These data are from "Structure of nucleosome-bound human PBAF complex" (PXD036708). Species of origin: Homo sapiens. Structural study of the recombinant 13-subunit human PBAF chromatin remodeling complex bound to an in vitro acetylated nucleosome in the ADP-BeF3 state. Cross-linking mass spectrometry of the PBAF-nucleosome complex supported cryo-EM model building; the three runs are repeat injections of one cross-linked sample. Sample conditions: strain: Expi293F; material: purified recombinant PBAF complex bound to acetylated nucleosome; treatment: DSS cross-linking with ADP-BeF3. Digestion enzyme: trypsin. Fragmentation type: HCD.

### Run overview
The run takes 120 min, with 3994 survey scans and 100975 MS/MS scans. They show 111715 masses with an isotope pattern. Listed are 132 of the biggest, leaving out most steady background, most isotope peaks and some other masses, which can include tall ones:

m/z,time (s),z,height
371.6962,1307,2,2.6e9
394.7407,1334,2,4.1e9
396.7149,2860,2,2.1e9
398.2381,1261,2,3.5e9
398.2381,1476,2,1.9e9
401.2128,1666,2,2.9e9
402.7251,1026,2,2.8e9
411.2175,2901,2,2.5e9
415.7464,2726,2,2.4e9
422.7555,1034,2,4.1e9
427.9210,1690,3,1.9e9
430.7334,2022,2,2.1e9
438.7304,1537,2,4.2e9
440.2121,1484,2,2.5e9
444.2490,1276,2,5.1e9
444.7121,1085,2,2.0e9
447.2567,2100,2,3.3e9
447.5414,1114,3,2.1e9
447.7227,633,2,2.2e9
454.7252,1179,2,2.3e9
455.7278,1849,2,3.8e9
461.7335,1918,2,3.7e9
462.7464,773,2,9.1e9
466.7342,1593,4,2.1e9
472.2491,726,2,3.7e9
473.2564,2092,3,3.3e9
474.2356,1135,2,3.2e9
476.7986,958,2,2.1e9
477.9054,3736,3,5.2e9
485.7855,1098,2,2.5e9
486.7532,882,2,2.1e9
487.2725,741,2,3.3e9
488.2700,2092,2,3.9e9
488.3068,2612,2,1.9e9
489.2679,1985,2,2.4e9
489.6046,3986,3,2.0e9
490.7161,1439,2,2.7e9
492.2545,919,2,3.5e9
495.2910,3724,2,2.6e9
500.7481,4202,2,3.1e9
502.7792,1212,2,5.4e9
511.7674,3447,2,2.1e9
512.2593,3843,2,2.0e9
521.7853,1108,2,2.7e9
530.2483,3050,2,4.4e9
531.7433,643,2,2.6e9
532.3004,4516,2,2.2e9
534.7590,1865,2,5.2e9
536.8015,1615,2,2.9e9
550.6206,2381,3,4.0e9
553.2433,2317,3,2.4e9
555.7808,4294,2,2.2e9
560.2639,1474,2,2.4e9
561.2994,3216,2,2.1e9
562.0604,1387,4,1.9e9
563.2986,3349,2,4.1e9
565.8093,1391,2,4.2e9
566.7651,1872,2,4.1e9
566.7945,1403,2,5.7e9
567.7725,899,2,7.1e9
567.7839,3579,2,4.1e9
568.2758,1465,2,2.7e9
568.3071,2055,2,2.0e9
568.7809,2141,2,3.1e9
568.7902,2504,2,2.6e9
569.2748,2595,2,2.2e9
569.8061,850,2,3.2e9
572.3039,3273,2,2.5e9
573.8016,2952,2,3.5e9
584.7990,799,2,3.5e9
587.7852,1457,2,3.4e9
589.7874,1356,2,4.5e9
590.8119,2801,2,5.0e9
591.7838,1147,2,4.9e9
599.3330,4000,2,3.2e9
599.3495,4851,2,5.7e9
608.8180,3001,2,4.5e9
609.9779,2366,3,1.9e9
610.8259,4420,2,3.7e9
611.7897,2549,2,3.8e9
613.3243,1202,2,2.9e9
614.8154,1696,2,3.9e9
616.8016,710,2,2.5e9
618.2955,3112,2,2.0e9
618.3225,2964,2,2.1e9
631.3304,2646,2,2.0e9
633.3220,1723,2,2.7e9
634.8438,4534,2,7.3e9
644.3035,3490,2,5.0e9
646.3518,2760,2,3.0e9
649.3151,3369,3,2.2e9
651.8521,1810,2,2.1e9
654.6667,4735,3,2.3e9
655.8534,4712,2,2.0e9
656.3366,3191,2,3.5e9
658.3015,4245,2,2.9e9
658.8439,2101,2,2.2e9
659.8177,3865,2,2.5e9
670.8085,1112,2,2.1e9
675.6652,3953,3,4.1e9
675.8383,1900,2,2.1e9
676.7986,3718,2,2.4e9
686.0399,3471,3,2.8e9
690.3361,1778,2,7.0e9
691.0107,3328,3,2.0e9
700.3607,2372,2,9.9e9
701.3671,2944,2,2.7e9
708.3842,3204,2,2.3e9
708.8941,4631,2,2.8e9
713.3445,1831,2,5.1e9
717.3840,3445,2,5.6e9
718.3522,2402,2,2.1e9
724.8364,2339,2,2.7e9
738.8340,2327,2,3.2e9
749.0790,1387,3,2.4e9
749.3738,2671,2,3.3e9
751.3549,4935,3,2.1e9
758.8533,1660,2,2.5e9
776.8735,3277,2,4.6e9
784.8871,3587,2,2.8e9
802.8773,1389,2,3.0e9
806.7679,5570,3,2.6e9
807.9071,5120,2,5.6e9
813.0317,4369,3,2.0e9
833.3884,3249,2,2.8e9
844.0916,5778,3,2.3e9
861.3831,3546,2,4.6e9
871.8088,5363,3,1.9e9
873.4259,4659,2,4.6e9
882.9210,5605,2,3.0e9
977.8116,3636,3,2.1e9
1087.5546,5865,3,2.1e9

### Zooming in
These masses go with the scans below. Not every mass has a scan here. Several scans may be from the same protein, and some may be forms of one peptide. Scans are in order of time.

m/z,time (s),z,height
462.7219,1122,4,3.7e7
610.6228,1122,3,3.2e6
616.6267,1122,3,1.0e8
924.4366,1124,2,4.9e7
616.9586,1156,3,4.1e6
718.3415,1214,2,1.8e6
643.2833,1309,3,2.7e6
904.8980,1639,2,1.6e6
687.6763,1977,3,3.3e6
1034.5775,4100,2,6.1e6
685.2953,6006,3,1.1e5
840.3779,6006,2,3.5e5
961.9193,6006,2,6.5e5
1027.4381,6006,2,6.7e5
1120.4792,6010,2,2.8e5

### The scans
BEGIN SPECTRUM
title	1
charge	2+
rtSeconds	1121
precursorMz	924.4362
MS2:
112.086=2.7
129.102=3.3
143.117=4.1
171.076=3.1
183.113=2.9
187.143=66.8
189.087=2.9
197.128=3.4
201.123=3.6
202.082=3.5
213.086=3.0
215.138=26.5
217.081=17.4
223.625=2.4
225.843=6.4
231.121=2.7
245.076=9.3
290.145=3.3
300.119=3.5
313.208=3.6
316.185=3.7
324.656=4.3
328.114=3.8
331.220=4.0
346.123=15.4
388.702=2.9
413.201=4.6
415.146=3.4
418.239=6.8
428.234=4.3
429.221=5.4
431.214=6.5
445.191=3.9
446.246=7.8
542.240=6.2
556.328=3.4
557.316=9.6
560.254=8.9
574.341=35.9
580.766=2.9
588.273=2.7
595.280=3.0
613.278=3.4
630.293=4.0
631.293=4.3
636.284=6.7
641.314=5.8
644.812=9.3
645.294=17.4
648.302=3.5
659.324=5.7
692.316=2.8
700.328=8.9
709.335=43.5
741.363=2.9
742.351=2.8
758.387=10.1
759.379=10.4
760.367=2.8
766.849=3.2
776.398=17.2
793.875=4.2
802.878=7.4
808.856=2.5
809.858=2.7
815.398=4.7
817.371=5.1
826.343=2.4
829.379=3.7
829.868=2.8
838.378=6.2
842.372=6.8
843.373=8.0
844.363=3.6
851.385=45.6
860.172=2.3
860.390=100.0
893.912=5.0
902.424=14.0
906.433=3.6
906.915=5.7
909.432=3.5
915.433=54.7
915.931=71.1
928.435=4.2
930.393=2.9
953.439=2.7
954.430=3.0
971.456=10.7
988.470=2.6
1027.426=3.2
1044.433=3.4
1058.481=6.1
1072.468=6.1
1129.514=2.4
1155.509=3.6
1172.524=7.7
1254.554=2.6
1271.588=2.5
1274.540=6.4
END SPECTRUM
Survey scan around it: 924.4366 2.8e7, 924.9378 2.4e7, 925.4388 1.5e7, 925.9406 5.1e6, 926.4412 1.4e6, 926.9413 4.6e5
Annotation:
b8	860.390
prec-NH3++	915.931
a2	187.143
prec-H2O++	915.433
b15++	851.385
y12++	709.335
y4	574.341
b2	215.138
internal TD	217.081
y6	776.398
internal TDE	346.123
y8-NH3	971.456
y6-NH3	759.379
y6-H2O	758.387
y4-NH3	557.316
y11++	644.812
internal DE	245.076
b5	560.254
y12-H2O++	700.328
b8-NH3	843.373
y10-NH3	1172.524
y3	418.239
b4	431.214
b12	1274.540
b5-H2O	542.240
y9-NH3	1058.481
b10	1072.468
b6-H2O	641.314
b6	659.324
y14++	817.371
b4-H2O	413.201
internal DRR	428.234
b14++	793.875
internal TDEV	445.191
internal TDE-H2O	328.114
b3	316.185
internal RR	313.208
internal NS	202.082
internal SPD	300.119
internal PDSD	415.146
y4-H2O	556.328
b2-H2O	197.128
y1-H2O	129.102
y13++	766.849
y10++	595.280
internal PD	213.086
internal TD-CO	189.087
R-NH3 immonium	112.086
y8	988.470
y14-NH3++	808.856
y11-NH3	1271.588
Peptide call: TLTDEVNSPDSDRRDK
Conf.: secure, 99%

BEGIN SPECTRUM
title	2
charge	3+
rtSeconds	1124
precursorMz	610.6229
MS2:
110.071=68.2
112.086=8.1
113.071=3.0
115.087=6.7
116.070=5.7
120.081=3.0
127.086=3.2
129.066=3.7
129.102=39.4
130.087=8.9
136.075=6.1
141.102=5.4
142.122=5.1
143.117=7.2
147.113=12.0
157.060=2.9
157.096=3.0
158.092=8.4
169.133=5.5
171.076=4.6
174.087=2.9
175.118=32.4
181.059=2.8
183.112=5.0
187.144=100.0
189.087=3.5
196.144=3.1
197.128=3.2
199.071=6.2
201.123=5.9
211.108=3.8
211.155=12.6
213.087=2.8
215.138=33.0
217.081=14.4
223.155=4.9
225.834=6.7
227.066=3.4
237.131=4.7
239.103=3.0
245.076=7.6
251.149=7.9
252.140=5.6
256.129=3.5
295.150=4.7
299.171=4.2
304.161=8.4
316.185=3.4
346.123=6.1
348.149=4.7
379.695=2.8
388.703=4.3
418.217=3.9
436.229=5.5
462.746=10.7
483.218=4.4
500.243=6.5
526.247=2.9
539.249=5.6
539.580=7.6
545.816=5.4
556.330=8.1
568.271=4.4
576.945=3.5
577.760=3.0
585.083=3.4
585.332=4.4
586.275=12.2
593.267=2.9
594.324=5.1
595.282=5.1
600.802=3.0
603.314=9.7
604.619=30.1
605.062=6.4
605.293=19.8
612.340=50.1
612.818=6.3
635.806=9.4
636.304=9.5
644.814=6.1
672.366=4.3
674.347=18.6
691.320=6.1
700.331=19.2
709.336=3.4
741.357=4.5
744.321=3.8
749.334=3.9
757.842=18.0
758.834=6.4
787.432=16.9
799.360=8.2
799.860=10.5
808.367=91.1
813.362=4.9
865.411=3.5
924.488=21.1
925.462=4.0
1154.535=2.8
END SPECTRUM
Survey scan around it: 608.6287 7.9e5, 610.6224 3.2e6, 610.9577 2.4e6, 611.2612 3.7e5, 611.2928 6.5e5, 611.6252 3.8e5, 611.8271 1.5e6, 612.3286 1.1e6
Annotation: -
Peptide call: none found

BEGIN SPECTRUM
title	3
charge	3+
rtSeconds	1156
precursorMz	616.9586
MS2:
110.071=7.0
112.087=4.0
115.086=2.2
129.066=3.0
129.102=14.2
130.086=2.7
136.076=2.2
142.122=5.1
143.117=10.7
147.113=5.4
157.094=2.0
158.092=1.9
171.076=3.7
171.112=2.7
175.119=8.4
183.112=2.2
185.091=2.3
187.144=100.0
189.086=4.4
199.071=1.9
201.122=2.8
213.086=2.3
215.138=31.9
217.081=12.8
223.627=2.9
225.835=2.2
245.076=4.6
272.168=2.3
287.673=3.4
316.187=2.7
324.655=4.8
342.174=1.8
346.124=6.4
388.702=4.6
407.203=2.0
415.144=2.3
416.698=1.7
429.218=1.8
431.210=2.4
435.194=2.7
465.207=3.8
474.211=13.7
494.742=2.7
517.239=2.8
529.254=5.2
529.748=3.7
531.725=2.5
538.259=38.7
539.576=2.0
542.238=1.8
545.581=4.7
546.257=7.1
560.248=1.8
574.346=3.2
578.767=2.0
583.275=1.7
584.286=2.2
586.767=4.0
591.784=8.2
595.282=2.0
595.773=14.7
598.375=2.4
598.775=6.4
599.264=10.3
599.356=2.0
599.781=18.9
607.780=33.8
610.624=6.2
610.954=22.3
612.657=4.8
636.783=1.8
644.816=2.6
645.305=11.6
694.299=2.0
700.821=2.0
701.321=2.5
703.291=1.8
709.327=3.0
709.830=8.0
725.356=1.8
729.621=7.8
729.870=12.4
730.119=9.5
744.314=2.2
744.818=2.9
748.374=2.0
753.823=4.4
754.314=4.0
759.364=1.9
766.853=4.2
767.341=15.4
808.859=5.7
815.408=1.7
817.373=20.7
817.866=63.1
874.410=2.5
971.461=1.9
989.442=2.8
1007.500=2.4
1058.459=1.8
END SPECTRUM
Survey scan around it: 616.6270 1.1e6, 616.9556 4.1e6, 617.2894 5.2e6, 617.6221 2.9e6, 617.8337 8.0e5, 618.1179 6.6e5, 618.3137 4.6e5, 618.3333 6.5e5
Against scan 1, this peptide measures about 1.00 Da heavier. The peaks in common include scan 1's b2, b3, b4, b5 and y4. Shifted by that mass, divided by the ion's charge: that scan's y10++ to 595.773, y11++ to 645.305, y12++ to 709.830, y13++ to 767.341, y14++ to 817.866.
Annotation:
a2	187.144
y14++	817.866
y9++	538.259
b2	215.138
prec-H2O+++	610.954
y13++	767.341
y10++	595.773
y1-H2O	129.102
internal TD	217.081
y11++	645.305
y12++	709.830
internal TDE	346.124
y14-H2O++	808.859
y1	147.113
y9-H2O++	529.254
y14+++	545.581
y6++	388.702
internal DE	245.076
internal TD-CO	189.086
R-NH3 immonium	112.087
y10-H2O++	586.767
y9-NH3++	529.748
y4++	287.673
y4	574.346
b3	316.187
y1-NH3	130.086
y8++	494.742
y12-NH3++	701.321
y15++	874.410
b4	431.210
internal SP	185.091
internal PD	213.086
internal N(deam)SPD	415.144
y12-H2O++	700.821
y8-NH3	971.461
y6-NH3	759.364
internal TD-H2O	199.071
y11-NH3++	636.783
b5	560.248
b5-H2O	542.238
y15+++	583.275
Peptide call: TLTDEVN(deam)SPDSDRRDK
Conf.: probable, 90%

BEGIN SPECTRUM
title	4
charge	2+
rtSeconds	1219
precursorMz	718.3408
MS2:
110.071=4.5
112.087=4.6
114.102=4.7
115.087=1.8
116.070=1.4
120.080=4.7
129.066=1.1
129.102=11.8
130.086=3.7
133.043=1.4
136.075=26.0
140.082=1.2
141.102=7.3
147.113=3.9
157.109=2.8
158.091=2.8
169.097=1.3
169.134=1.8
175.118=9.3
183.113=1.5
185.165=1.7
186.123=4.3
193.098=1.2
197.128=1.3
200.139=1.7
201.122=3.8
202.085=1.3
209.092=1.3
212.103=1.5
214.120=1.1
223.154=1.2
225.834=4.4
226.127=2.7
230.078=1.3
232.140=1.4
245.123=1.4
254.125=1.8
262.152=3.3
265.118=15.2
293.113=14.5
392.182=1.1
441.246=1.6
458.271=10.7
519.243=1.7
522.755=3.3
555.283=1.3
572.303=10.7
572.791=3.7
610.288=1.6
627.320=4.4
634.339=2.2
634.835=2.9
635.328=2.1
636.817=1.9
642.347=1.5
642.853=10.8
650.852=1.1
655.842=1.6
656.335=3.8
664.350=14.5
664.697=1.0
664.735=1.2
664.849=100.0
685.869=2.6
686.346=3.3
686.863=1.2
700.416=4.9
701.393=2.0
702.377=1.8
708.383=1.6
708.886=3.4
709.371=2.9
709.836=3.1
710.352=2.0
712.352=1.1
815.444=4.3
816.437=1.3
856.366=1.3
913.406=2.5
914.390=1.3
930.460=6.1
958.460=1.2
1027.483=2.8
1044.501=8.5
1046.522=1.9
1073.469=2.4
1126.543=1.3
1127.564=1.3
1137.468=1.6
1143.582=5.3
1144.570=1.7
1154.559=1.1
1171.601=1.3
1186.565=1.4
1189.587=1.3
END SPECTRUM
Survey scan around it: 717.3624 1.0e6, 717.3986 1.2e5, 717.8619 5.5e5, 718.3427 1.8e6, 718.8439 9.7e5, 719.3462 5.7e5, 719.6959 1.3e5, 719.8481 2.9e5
Annotation:
Y immonium	136.075
a2	265.118
b2	293.113
y4	458.271
y1	175.118
y9	1044.501
y8	930.460
y10	1143.582
y6	700.416
R-NH3 immonium	112.087
y7	815.444
y2	262.152
y9++	522.755
prec-NH3++	709.836
y1-H2O	157.109
y9-NH3	1027.483
y1-NH3	158.091
y11++	636.817
y4-NH3	441.246
y2-NH3	245.123
y10-NH3	1126.543
y5-NH3	555.283
b3	392.182
Peptide call: YEVNDDKNPVSR
Conf.: secure, 99%

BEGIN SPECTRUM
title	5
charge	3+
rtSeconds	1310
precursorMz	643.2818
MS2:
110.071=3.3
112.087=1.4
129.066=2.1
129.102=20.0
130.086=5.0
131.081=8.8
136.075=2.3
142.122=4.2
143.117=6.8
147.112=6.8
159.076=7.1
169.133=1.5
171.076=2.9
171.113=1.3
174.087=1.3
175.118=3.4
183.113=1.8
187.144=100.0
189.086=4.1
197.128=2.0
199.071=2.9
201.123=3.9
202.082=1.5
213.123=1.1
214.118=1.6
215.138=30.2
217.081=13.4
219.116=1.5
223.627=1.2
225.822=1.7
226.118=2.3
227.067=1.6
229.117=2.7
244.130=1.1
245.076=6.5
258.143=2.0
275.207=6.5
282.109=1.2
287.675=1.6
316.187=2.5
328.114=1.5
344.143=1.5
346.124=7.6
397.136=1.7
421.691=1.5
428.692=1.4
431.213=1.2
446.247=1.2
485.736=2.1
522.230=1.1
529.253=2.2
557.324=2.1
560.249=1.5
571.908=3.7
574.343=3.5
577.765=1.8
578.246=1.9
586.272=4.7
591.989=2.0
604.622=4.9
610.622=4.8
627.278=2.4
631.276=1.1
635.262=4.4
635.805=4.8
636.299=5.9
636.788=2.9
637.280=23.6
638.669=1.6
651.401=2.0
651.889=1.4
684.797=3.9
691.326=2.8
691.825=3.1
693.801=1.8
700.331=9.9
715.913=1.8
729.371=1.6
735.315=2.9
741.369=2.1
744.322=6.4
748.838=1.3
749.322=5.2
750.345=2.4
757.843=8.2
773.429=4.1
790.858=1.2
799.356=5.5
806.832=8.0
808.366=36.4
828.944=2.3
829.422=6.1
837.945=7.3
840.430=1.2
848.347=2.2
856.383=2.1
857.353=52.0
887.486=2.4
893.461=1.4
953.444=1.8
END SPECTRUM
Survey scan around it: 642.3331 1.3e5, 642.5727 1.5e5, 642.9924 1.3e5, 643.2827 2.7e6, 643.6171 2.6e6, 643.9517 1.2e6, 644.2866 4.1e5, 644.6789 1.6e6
Compared with scan 1, this peptide measures about 79.97 Da heavier. Recurring here: that scan's b2, b3, b4, b5 and y4. Shifted by that mass, divided by the ion's charge: that scan's y6 to 856.383, y10++ to 635.262, y11++ to 684.797, y12++ to 749.322, y13++ to 806.832.
Annotation:
a2	187.144
y14++	857.353
y14-H3PO4++	808.366
b2	215.138
prec-H2O+++	637.280
y1-H2O	129.102
internal TD	217.081
y12-H3PO4++	700.331
y13-H3PO4++	757.843
y13++	806.832
internal TDE	346.124
y1	147.112
internal DE	245.076
y12++	749.322
y1-NH3	130.086
y11-H3PO4++	635.805
prec-H3PO4+++	610.622
y10-H3PO4++	586.272
y10++	635.262
internal TD-CO	189.086
internal EV-CO	201.123
y11++	684.797
y14+++	571.908
y4	574.343
internal TD-H2O	199.071
internal EV	229.117
b3	316.187
y14-H2O++	848.347
y9-H3PO4++	529.253
y8-H3PO4++	485.736
y4-NH3	557.324
y6	856.383
b2-H2O	197.128
y9++	578.246
internal DE-H2O	227.067
y4++	287.675
internal VN	214.118
internal DEV	344.143
internal NS	202.082
internal TDE-H2O	328.114
b5	560.249
R-NH3 immonium	112.087
y6++	428.692
internal NS-CO	174.087
b4	431.213
y2-H2O	244.130
Peptide call: TLTDEVNSPDS(ph)DRRDK
Conf.: uncertain, 60%
Other possibilities: TLTDEVNS(ph)PDSDRRDK (outside chance, 35%)
The fragments leave the site open.

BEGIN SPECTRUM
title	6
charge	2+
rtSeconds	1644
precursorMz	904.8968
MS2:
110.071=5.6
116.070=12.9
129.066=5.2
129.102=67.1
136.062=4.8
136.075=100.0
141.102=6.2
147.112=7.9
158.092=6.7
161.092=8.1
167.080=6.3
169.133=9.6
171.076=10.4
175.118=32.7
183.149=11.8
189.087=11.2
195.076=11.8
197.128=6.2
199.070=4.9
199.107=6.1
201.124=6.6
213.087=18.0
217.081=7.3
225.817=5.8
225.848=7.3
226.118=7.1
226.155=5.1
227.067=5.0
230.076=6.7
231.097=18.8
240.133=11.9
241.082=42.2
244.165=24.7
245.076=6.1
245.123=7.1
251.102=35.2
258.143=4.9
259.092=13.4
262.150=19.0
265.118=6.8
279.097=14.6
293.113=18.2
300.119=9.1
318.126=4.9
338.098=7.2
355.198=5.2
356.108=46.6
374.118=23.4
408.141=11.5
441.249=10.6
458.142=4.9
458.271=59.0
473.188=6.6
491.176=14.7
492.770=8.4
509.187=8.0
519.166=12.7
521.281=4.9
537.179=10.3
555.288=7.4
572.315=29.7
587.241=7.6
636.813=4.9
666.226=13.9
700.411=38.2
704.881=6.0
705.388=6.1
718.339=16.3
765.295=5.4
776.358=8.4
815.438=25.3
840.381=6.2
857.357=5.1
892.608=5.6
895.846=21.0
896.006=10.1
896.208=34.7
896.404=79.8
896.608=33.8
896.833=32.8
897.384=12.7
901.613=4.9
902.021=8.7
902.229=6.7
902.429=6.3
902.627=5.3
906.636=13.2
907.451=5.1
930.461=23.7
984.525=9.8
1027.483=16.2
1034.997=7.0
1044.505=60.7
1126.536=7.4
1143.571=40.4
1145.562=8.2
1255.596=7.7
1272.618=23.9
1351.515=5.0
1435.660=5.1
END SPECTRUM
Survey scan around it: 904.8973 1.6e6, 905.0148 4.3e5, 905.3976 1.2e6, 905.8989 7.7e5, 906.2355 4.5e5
Relative to scan 4, the neutral mass is about 373.11 Da heavier. The peaks in common include scan 4's y2, y4, y6, y7, y8, y9, y10 and y11++. Moved by the same mass: that scan's b2 to 666.226 (b5 here), b3 to 765.295 (b6 here).
Annotation:
Y immonium	136.075
y9	1044.505
y4	458.271
b3-H2O	356.108
b2-H2O	241.082
y10	1143.571
y6	700.411
internal DY-CO	251.102
y1	175.118
y5	572.315
y7	815.438
y11	1272.618
y8	930.461
b3	374.118
y2	262.150
a2	231.097
internal YE	293.113
y12++	718.339
y9-NH3	1027.483
internal DY	279.097
b5	666.226
b2	259.092
b4-H2O	519.166
internal EDY	408.141
y4-NH3	441.249
b4	537.179
internal PV-CO	169.133
a4	509.187
y11-NH3	1255.596
y5-NH3	555.288
y10-NH3	1126.536
internal ED-CO	217.081
y2-NH3	245.123
internal YE-CO	265.118
y1-NH3	158.092
internal ND	230.076
internal PV	197.128
y14++	840.381
internal ED	245.076
b6	765.295
y12	1435.660
internal ED-H2O	227.067
b11	1351.515
y11++	636.813
Peptide call: EEDYEVNDDKNPVSR
Conf.: secure, 99%

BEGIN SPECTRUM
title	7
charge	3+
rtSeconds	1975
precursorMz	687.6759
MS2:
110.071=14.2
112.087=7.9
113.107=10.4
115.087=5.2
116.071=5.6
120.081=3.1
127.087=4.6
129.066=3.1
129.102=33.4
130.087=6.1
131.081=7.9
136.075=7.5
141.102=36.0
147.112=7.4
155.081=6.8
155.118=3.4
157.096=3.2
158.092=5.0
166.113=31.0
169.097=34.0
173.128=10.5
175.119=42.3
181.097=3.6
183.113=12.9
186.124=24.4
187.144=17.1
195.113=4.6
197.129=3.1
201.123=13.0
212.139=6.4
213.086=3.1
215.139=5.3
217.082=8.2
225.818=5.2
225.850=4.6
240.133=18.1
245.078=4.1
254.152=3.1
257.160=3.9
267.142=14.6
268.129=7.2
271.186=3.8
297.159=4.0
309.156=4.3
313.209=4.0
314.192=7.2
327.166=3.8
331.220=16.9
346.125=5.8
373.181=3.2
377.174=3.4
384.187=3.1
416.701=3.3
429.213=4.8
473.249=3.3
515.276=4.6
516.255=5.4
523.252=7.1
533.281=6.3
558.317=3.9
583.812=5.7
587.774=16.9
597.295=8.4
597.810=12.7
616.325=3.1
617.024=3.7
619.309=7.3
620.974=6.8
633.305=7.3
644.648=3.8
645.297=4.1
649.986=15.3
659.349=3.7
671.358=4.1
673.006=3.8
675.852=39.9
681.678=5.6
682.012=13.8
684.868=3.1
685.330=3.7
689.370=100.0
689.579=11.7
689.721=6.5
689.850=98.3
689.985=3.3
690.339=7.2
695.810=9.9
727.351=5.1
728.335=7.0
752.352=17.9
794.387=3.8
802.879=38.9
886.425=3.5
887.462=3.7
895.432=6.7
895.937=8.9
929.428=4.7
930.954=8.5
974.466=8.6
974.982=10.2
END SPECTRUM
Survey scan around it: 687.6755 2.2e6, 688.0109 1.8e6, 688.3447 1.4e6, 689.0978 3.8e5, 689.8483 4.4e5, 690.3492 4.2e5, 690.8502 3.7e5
Annotation:
y1	175.119
y14++	802.879
y2++	166.113
y13++	752.352
y2	331.220
y10++	587.774
y17+++	649.986
y4++	267.142
b2	201.123
b2-H2O	183.113
a2	173.128
y12++	695.810
y15++ 13C	895.937
y17++	974.466
y16++	930.954
y15+++	597.295
R-NH3 immonium	112.087
y2-NH3	314.192
y9++	523.252
y6-NH3	728.335
y16+++	620.974
y15++	895.432
y4	533.281
internal TDE	346.125
prec-H2O+++	681.678
y4-NH3	516.255
y6-H2O	727.351
y1-NH3	158.092
y2-H2O	313.209
b5	558.317
y15-H2O++	886.425
y7++	416.701
y6++	373.181
b3-H2O	254.152
Peptide call: ISAK(cam)TLTDEVNSPDSDRR
Conf.: probable, 90%

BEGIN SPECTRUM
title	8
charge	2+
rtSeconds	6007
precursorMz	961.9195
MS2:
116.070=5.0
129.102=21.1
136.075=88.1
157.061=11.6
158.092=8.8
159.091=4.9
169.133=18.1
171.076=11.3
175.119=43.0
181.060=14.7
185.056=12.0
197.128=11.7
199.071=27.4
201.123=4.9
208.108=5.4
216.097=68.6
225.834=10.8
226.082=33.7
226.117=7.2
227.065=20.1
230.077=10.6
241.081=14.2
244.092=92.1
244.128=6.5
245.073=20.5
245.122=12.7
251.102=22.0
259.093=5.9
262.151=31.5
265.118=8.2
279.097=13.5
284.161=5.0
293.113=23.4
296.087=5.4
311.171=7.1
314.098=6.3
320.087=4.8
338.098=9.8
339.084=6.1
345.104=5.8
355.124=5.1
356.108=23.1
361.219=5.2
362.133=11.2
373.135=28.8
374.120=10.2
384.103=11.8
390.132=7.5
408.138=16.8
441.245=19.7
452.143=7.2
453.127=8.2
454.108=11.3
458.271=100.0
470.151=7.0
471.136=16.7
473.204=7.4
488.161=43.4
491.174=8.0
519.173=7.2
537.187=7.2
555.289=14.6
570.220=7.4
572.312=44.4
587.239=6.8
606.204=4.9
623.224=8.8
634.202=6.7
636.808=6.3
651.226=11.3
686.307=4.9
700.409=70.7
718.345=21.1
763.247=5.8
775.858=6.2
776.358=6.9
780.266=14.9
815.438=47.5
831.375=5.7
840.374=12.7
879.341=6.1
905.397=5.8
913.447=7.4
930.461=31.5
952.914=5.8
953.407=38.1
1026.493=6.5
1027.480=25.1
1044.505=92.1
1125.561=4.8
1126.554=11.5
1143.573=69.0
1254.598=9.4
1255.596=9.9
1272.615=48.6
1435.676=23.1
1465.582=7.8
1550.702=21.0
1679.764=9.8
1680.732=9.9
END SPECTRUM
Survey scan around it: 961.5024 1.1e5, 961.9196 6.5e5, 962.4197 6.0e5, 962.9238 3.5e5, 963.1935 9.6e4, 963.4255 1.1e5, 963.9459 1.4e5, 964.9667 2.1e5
Against scan 6, the neutral mass is about 114.05 Da heavier. Shared peaks include that scan's y8, y9, y10, y11, y11++, y12, y12++ and y14++. Moved by the same mass: that scan's b2 to 373.135 (b3 here), b3 to 488.161 (b4 here), b4 to 651.226 (b5 here), b5 to 780.266 (b6 here), b6 to 879.341 (b7 here).
Annotation:
y4	458.271
b2	244.092
y9	1044.505
Y immonium	136.075
y6	700.409
y10	1143.573
a2	216.097
y11	1272.615
y7	815.438
y5	572.312
b4	488.161
y1	175.119
prec-NH3++	953.407
b2-H2O	226.082
y8	930.461
y2	262.151
b3	373.135
y9-NH3	1027.480
internal YE	293.113
b3-NH3	356.108
y12	1435.676
internal DY-CO	251.102
y12++	718.345
y13	1550.702
b2-NH3	227.065
y4-NH3	441.245
internal PV-CO	169.133
internal EDY	408.138
b4-NH3	471.136
b6	780.266
y5-NH3	555.289
internal EE-H2O	241.081
internal DY	279.097
y14++	840.374
y2-NH3	245.122
internal PV	197.128
y10-NH3	1126.554
b5	651.226
internal ND	230.077
internal EED	374.120
y11-NH3	1255.596
y14	1679.764
y11-H2O	1254.598
y1-NH3	158.092
internal YE-CO	265.118
b12	1465.582
internal NPV	311.171
b4-H2O	470.151
y13++ 13C	776.358
b5-NH3	634.202
internal DK	244.128
y9-H2O	1026.493
y11++	636.808
y13++	775.858
b7	879.341
internal EE	259.093
prec-H2O++	952.914
internal NDD	345.104
b6-NH3	763.247
y14-H2O++	831.375
y3	361.219
b3-H2O	355.124
internal PVS	284.161
y10-H2O	1125.561
Peptide call: NEEDYEVNDDKNPVSR
Conf.: secure, 99%

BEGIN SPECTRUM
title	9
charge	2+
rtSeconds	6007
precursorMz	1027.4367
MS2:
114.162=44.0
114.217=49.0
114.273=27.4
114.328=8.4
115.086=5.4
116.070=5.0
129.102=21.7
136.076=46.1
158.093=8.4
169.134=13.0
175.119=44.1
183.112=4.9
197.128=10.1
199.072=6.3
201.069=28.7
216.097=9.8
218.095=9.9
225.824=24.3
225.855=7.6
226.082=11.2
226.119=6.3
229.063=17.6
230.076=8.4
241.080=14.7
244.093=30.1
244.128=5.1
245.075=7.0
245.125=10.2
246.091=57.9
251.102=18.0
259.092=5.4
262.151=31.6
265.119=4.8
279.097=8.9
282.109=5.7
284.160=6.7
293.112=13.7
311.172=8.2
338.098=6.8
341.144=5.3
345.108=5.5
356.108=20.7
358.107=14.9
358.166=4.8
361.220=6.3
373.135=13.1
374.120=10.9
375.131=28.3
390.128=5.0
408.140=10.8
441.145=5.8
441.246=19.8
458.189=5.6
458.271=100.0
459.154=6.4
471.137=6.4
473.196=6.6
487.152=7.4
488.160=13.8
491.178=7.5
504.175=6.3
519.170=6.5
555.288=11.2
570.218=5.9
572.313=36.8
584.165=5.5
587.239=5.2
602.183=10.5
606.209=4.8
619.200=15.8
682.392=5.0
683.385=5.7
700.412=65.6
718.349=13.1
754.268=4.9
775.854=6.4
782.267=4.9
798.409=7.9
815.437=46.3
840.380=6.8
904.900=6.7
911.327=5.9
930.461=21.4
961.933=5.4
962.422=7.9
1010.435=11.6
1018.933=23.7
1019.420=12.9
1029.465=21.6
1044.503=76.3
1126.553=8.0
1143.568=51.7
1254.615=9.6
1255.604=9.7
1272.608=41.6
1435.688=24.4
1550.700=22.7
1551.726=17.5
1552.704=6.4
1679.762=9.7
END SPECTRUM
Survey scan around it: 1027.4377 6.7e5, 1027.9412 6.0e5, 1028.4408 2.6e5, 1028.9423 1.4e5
Compared with scan 8, this peptide measures about 131.03 Da heavier. The two peak together, so the shorter may have broken off the longer in the ion source. Recurring here: scan 8's y10, y11, y12, y12++, y13, y13++, y14 and y14++. Shifted by that mass: scan 8's b2 to 375.131 (b3 here), b3 to 504.175 (b4 here), b4 to 619.200 (b5 here), b5 to 782.267 (b6 here).
Annotation:
y4	458.271
y9	1044.503
y6	700.412
b2	246.091
y10	1143.568
y7	815.437
Y immonium	136.076
y1	175.119
y11	1272.608
y5	572.313
y2	262.151
internal NE	244.093
b3	375.131
y12	1435.688
prec-NH3++	1018.933
y13	1550.700
y8	930.461
internal EED-H2O	356.108
y4-NH3	441.246
internal DY-CO	251.102
b2-NH3	229.063
b5	619.200
b3-NH3	358.107
internal EE-H2O	241.080
internal NEED	488.160
internal YE	293.112
internal NEE	373.135
y12++	718.349
internal PV-CO	169.134
internal NE-H2O	226.082
y5-NH3	555.288
internal EED	374.120
internal EDY	408.140
b5-NH3	602.183
y2-NH3	245.125
internal PV	197.128
a2	218.095
internal NE-CO	216.097
y11-NH3	1255.604
y14	1679.762
y11-H2O	1254.615
internal DY	279.097
internal ND	230.076
y1-NH3	158.093
internal NPV	311.172
y10-NH3	1126.553
y7-NH3	798.409
b4-NH3	487.152
internal ED	245.075
y14++	840.380
y15++	904.900
internal PVS	284.160
internal NDDK	473.196
y13++	775.854
b4	504.175
y3	361.220
b7	911.327
y6-NH3	683.385
internal EVND	458.189
y16++	961.933
internal EE	259.092
internal DK	244.128
y6-H2O	682.392
internal EDY-H2O	390.128
a6	754.268
b6	782.267
internal YE-CO	265.119
Peptide call: MNEEDYEVNDDKNPVSR
Conf.: secure, 99%

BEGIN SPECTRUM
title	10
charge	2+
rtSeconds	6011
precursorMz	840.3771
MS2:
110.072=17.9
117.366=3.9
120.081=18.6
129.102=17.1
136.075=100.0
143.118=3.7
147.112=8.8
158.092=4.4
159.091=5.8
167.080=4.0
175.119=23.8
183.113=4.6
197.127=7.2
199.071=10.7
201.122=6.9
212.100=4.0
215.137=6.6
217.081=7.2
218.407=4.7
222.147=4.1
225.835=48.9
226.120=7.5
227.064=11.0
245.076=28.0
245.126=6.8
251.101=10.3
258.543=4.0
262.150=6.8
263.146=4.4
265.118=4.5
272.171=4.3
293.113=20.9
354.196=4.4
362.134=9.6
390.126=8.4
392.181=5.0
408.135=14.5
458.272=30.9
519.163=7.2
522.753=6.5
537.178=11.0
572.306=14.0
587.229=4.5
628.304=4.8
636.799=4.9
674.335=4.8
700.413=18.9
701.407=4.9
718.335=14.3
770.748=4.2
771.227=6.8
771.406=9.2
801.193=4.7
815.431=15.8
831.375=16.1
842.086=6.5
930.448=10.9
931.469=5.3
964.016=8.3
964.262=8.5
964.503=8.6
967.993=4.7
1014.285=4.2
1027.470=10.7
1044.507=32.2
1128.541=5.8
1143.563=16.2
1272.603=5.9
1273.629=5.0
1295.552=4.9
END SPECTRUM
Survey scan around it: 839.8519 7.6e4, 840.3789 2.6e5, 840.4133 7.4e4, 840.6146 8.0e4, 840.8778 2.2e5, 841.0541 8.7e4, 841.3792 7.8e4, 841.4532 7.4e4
Relative to scan 6, the neutral mass is about 129.04 Da lighter. The peaks in common include that scan's y6, y7, y8, y9, y10, y11, y11++ and y12++. Shifted by that mass: that scan's b3 to 245.076 (b2 here), b4 to 408.135 (b3 here), b5 to 537.178 (b4 here).
Annotation:
Y immonium	136.075
y9	1044.507
y4	458.272
b2	245.076
y1	175.119
internal YE	293.113
y6	700.413
y10	1143.563
prec-H2O++	831.375
y7	815.431
b3	408.135
y12++	718.335
y5	572.306
b2-H2O	227.064
b4	537.178
y8	930.448
y9-NH3	1027.470
b3-H2O	390.126
a2	217.081
b4-H2O	519.163
internal PV	197.127
y2-NH3	245.126
y2	262.150
y9++	522.753
y11	1272.603
internal YEV	392.181
y11++	636.799
y11-NH3++	628.304
internal YE-CO	265.118
y1-NH3	158.092
internal NP	212.100
Peptide call: EDYEVNDDKNPVSR
Conf.: secure, 99%

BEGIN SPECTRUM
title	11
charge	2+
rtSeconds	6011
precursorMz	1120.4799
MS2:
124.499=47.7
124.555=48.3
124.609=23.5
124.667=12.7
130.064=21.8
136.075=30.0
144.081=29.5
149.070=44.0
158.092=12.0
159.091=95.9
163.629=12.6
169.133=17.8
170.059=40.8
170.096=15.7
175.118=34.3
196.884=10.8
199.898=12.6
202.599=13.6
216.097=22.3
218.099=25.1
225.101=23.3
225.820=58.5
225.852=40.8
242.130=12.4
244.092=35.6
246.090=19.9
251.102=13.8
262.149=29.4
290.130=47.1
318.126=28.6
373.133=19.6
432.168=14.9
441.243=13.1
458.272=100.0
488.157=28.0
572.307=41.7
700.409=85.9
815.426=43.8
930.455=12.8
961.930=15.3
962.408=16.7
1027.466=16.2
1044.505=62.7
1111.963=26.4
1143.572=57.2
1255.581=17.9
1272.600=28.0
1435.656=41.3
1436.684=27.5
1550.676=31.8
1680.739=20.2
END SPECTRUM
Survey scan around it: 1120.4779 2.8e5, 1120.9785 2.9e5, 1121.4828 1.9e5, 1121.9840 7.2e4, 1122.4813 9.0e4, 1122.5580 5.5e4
Against scan 9, the neutral mass is about 186.09 Da heavier. Recurring here: that scan's y6, y7, y8, y9, y10, y11, y12 and y16++. Moved by the same mass: that scan's b2 to 432.168 (b3 here).
Annotation:
y4	458.272
W immonium	159.091
y6	700.409
y9	1044.505
y10	1143.572
a2	290.130
y7	815.426
y5	572.307
y12	1435.656
internal NE	244.092
y1	175.118
Y immonium	136.075
y2	262.149
b2	318.126
internal NEED	488.157
y11	1272.600
prec-NH3++	1111.963
internal NE-CO	216.097
internal MN	246.090
internal NEE	373.133
y11-NH3	1255.581
y9-NH3	1027.466
y16++	961.930
b3	432.168
y4-NH3	441.243
y8	930.455
y1-NH3	158.092
Peptide call: WMNEEDYEVNDDKNPVSR
Conf.: secure, 99%

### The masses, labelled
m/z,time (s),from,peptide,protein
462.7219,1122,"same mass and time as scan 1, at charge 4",TLTDEVNSPDSDRRDK,SMARCC2
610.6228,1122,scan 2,not assigned,-
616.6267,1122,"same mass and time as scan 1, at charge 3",TLTDEVNSPDSDRRDK,SMARCC2
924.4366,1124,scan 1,TLTDEVNSPDSDRRDK,SMARCC2
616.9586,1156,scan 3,TLTDEVN(deam)SPDSDRRDK,SMARCC2
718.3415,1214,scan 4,YEVNDDKNPVSR,SMARCC2
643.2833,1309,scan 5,TLTDEVNSPDS(ph)DRRDK (site uncertain),SMARCC2
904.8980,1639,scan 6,EEDYEVNDDKNPVSR,SMARCC2
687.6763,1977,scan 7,ISAK(cam)TLTDEVNSPDSDRR,SMARCC2
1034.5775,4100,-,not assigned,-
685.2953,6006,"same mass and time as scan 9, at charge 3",MNEEDYEVNDDKNPVSR,SMARCC2
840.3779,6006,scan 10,EDYEVNDDKNPVSR,SMARCC2
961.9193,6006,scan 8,NEEDYEVNDDKNPVSR,SMARCC2
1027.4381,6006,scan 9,MNEEDYEVNDDKNPVSR,SMARCC2
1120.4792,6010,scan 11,WMNEEDYEVNDDKNPVSR,SMARCC2

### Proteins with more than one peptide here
- Scans 1, 3, 4, 5, 6, 7, 8, 9, 10 and 11: 8 peptides of SWI/SNF complex subunit SMARCC2 (SMARCC2, Q8TAQ2). These scans cover residues 251-268 and 272-291 of its 1214 residues.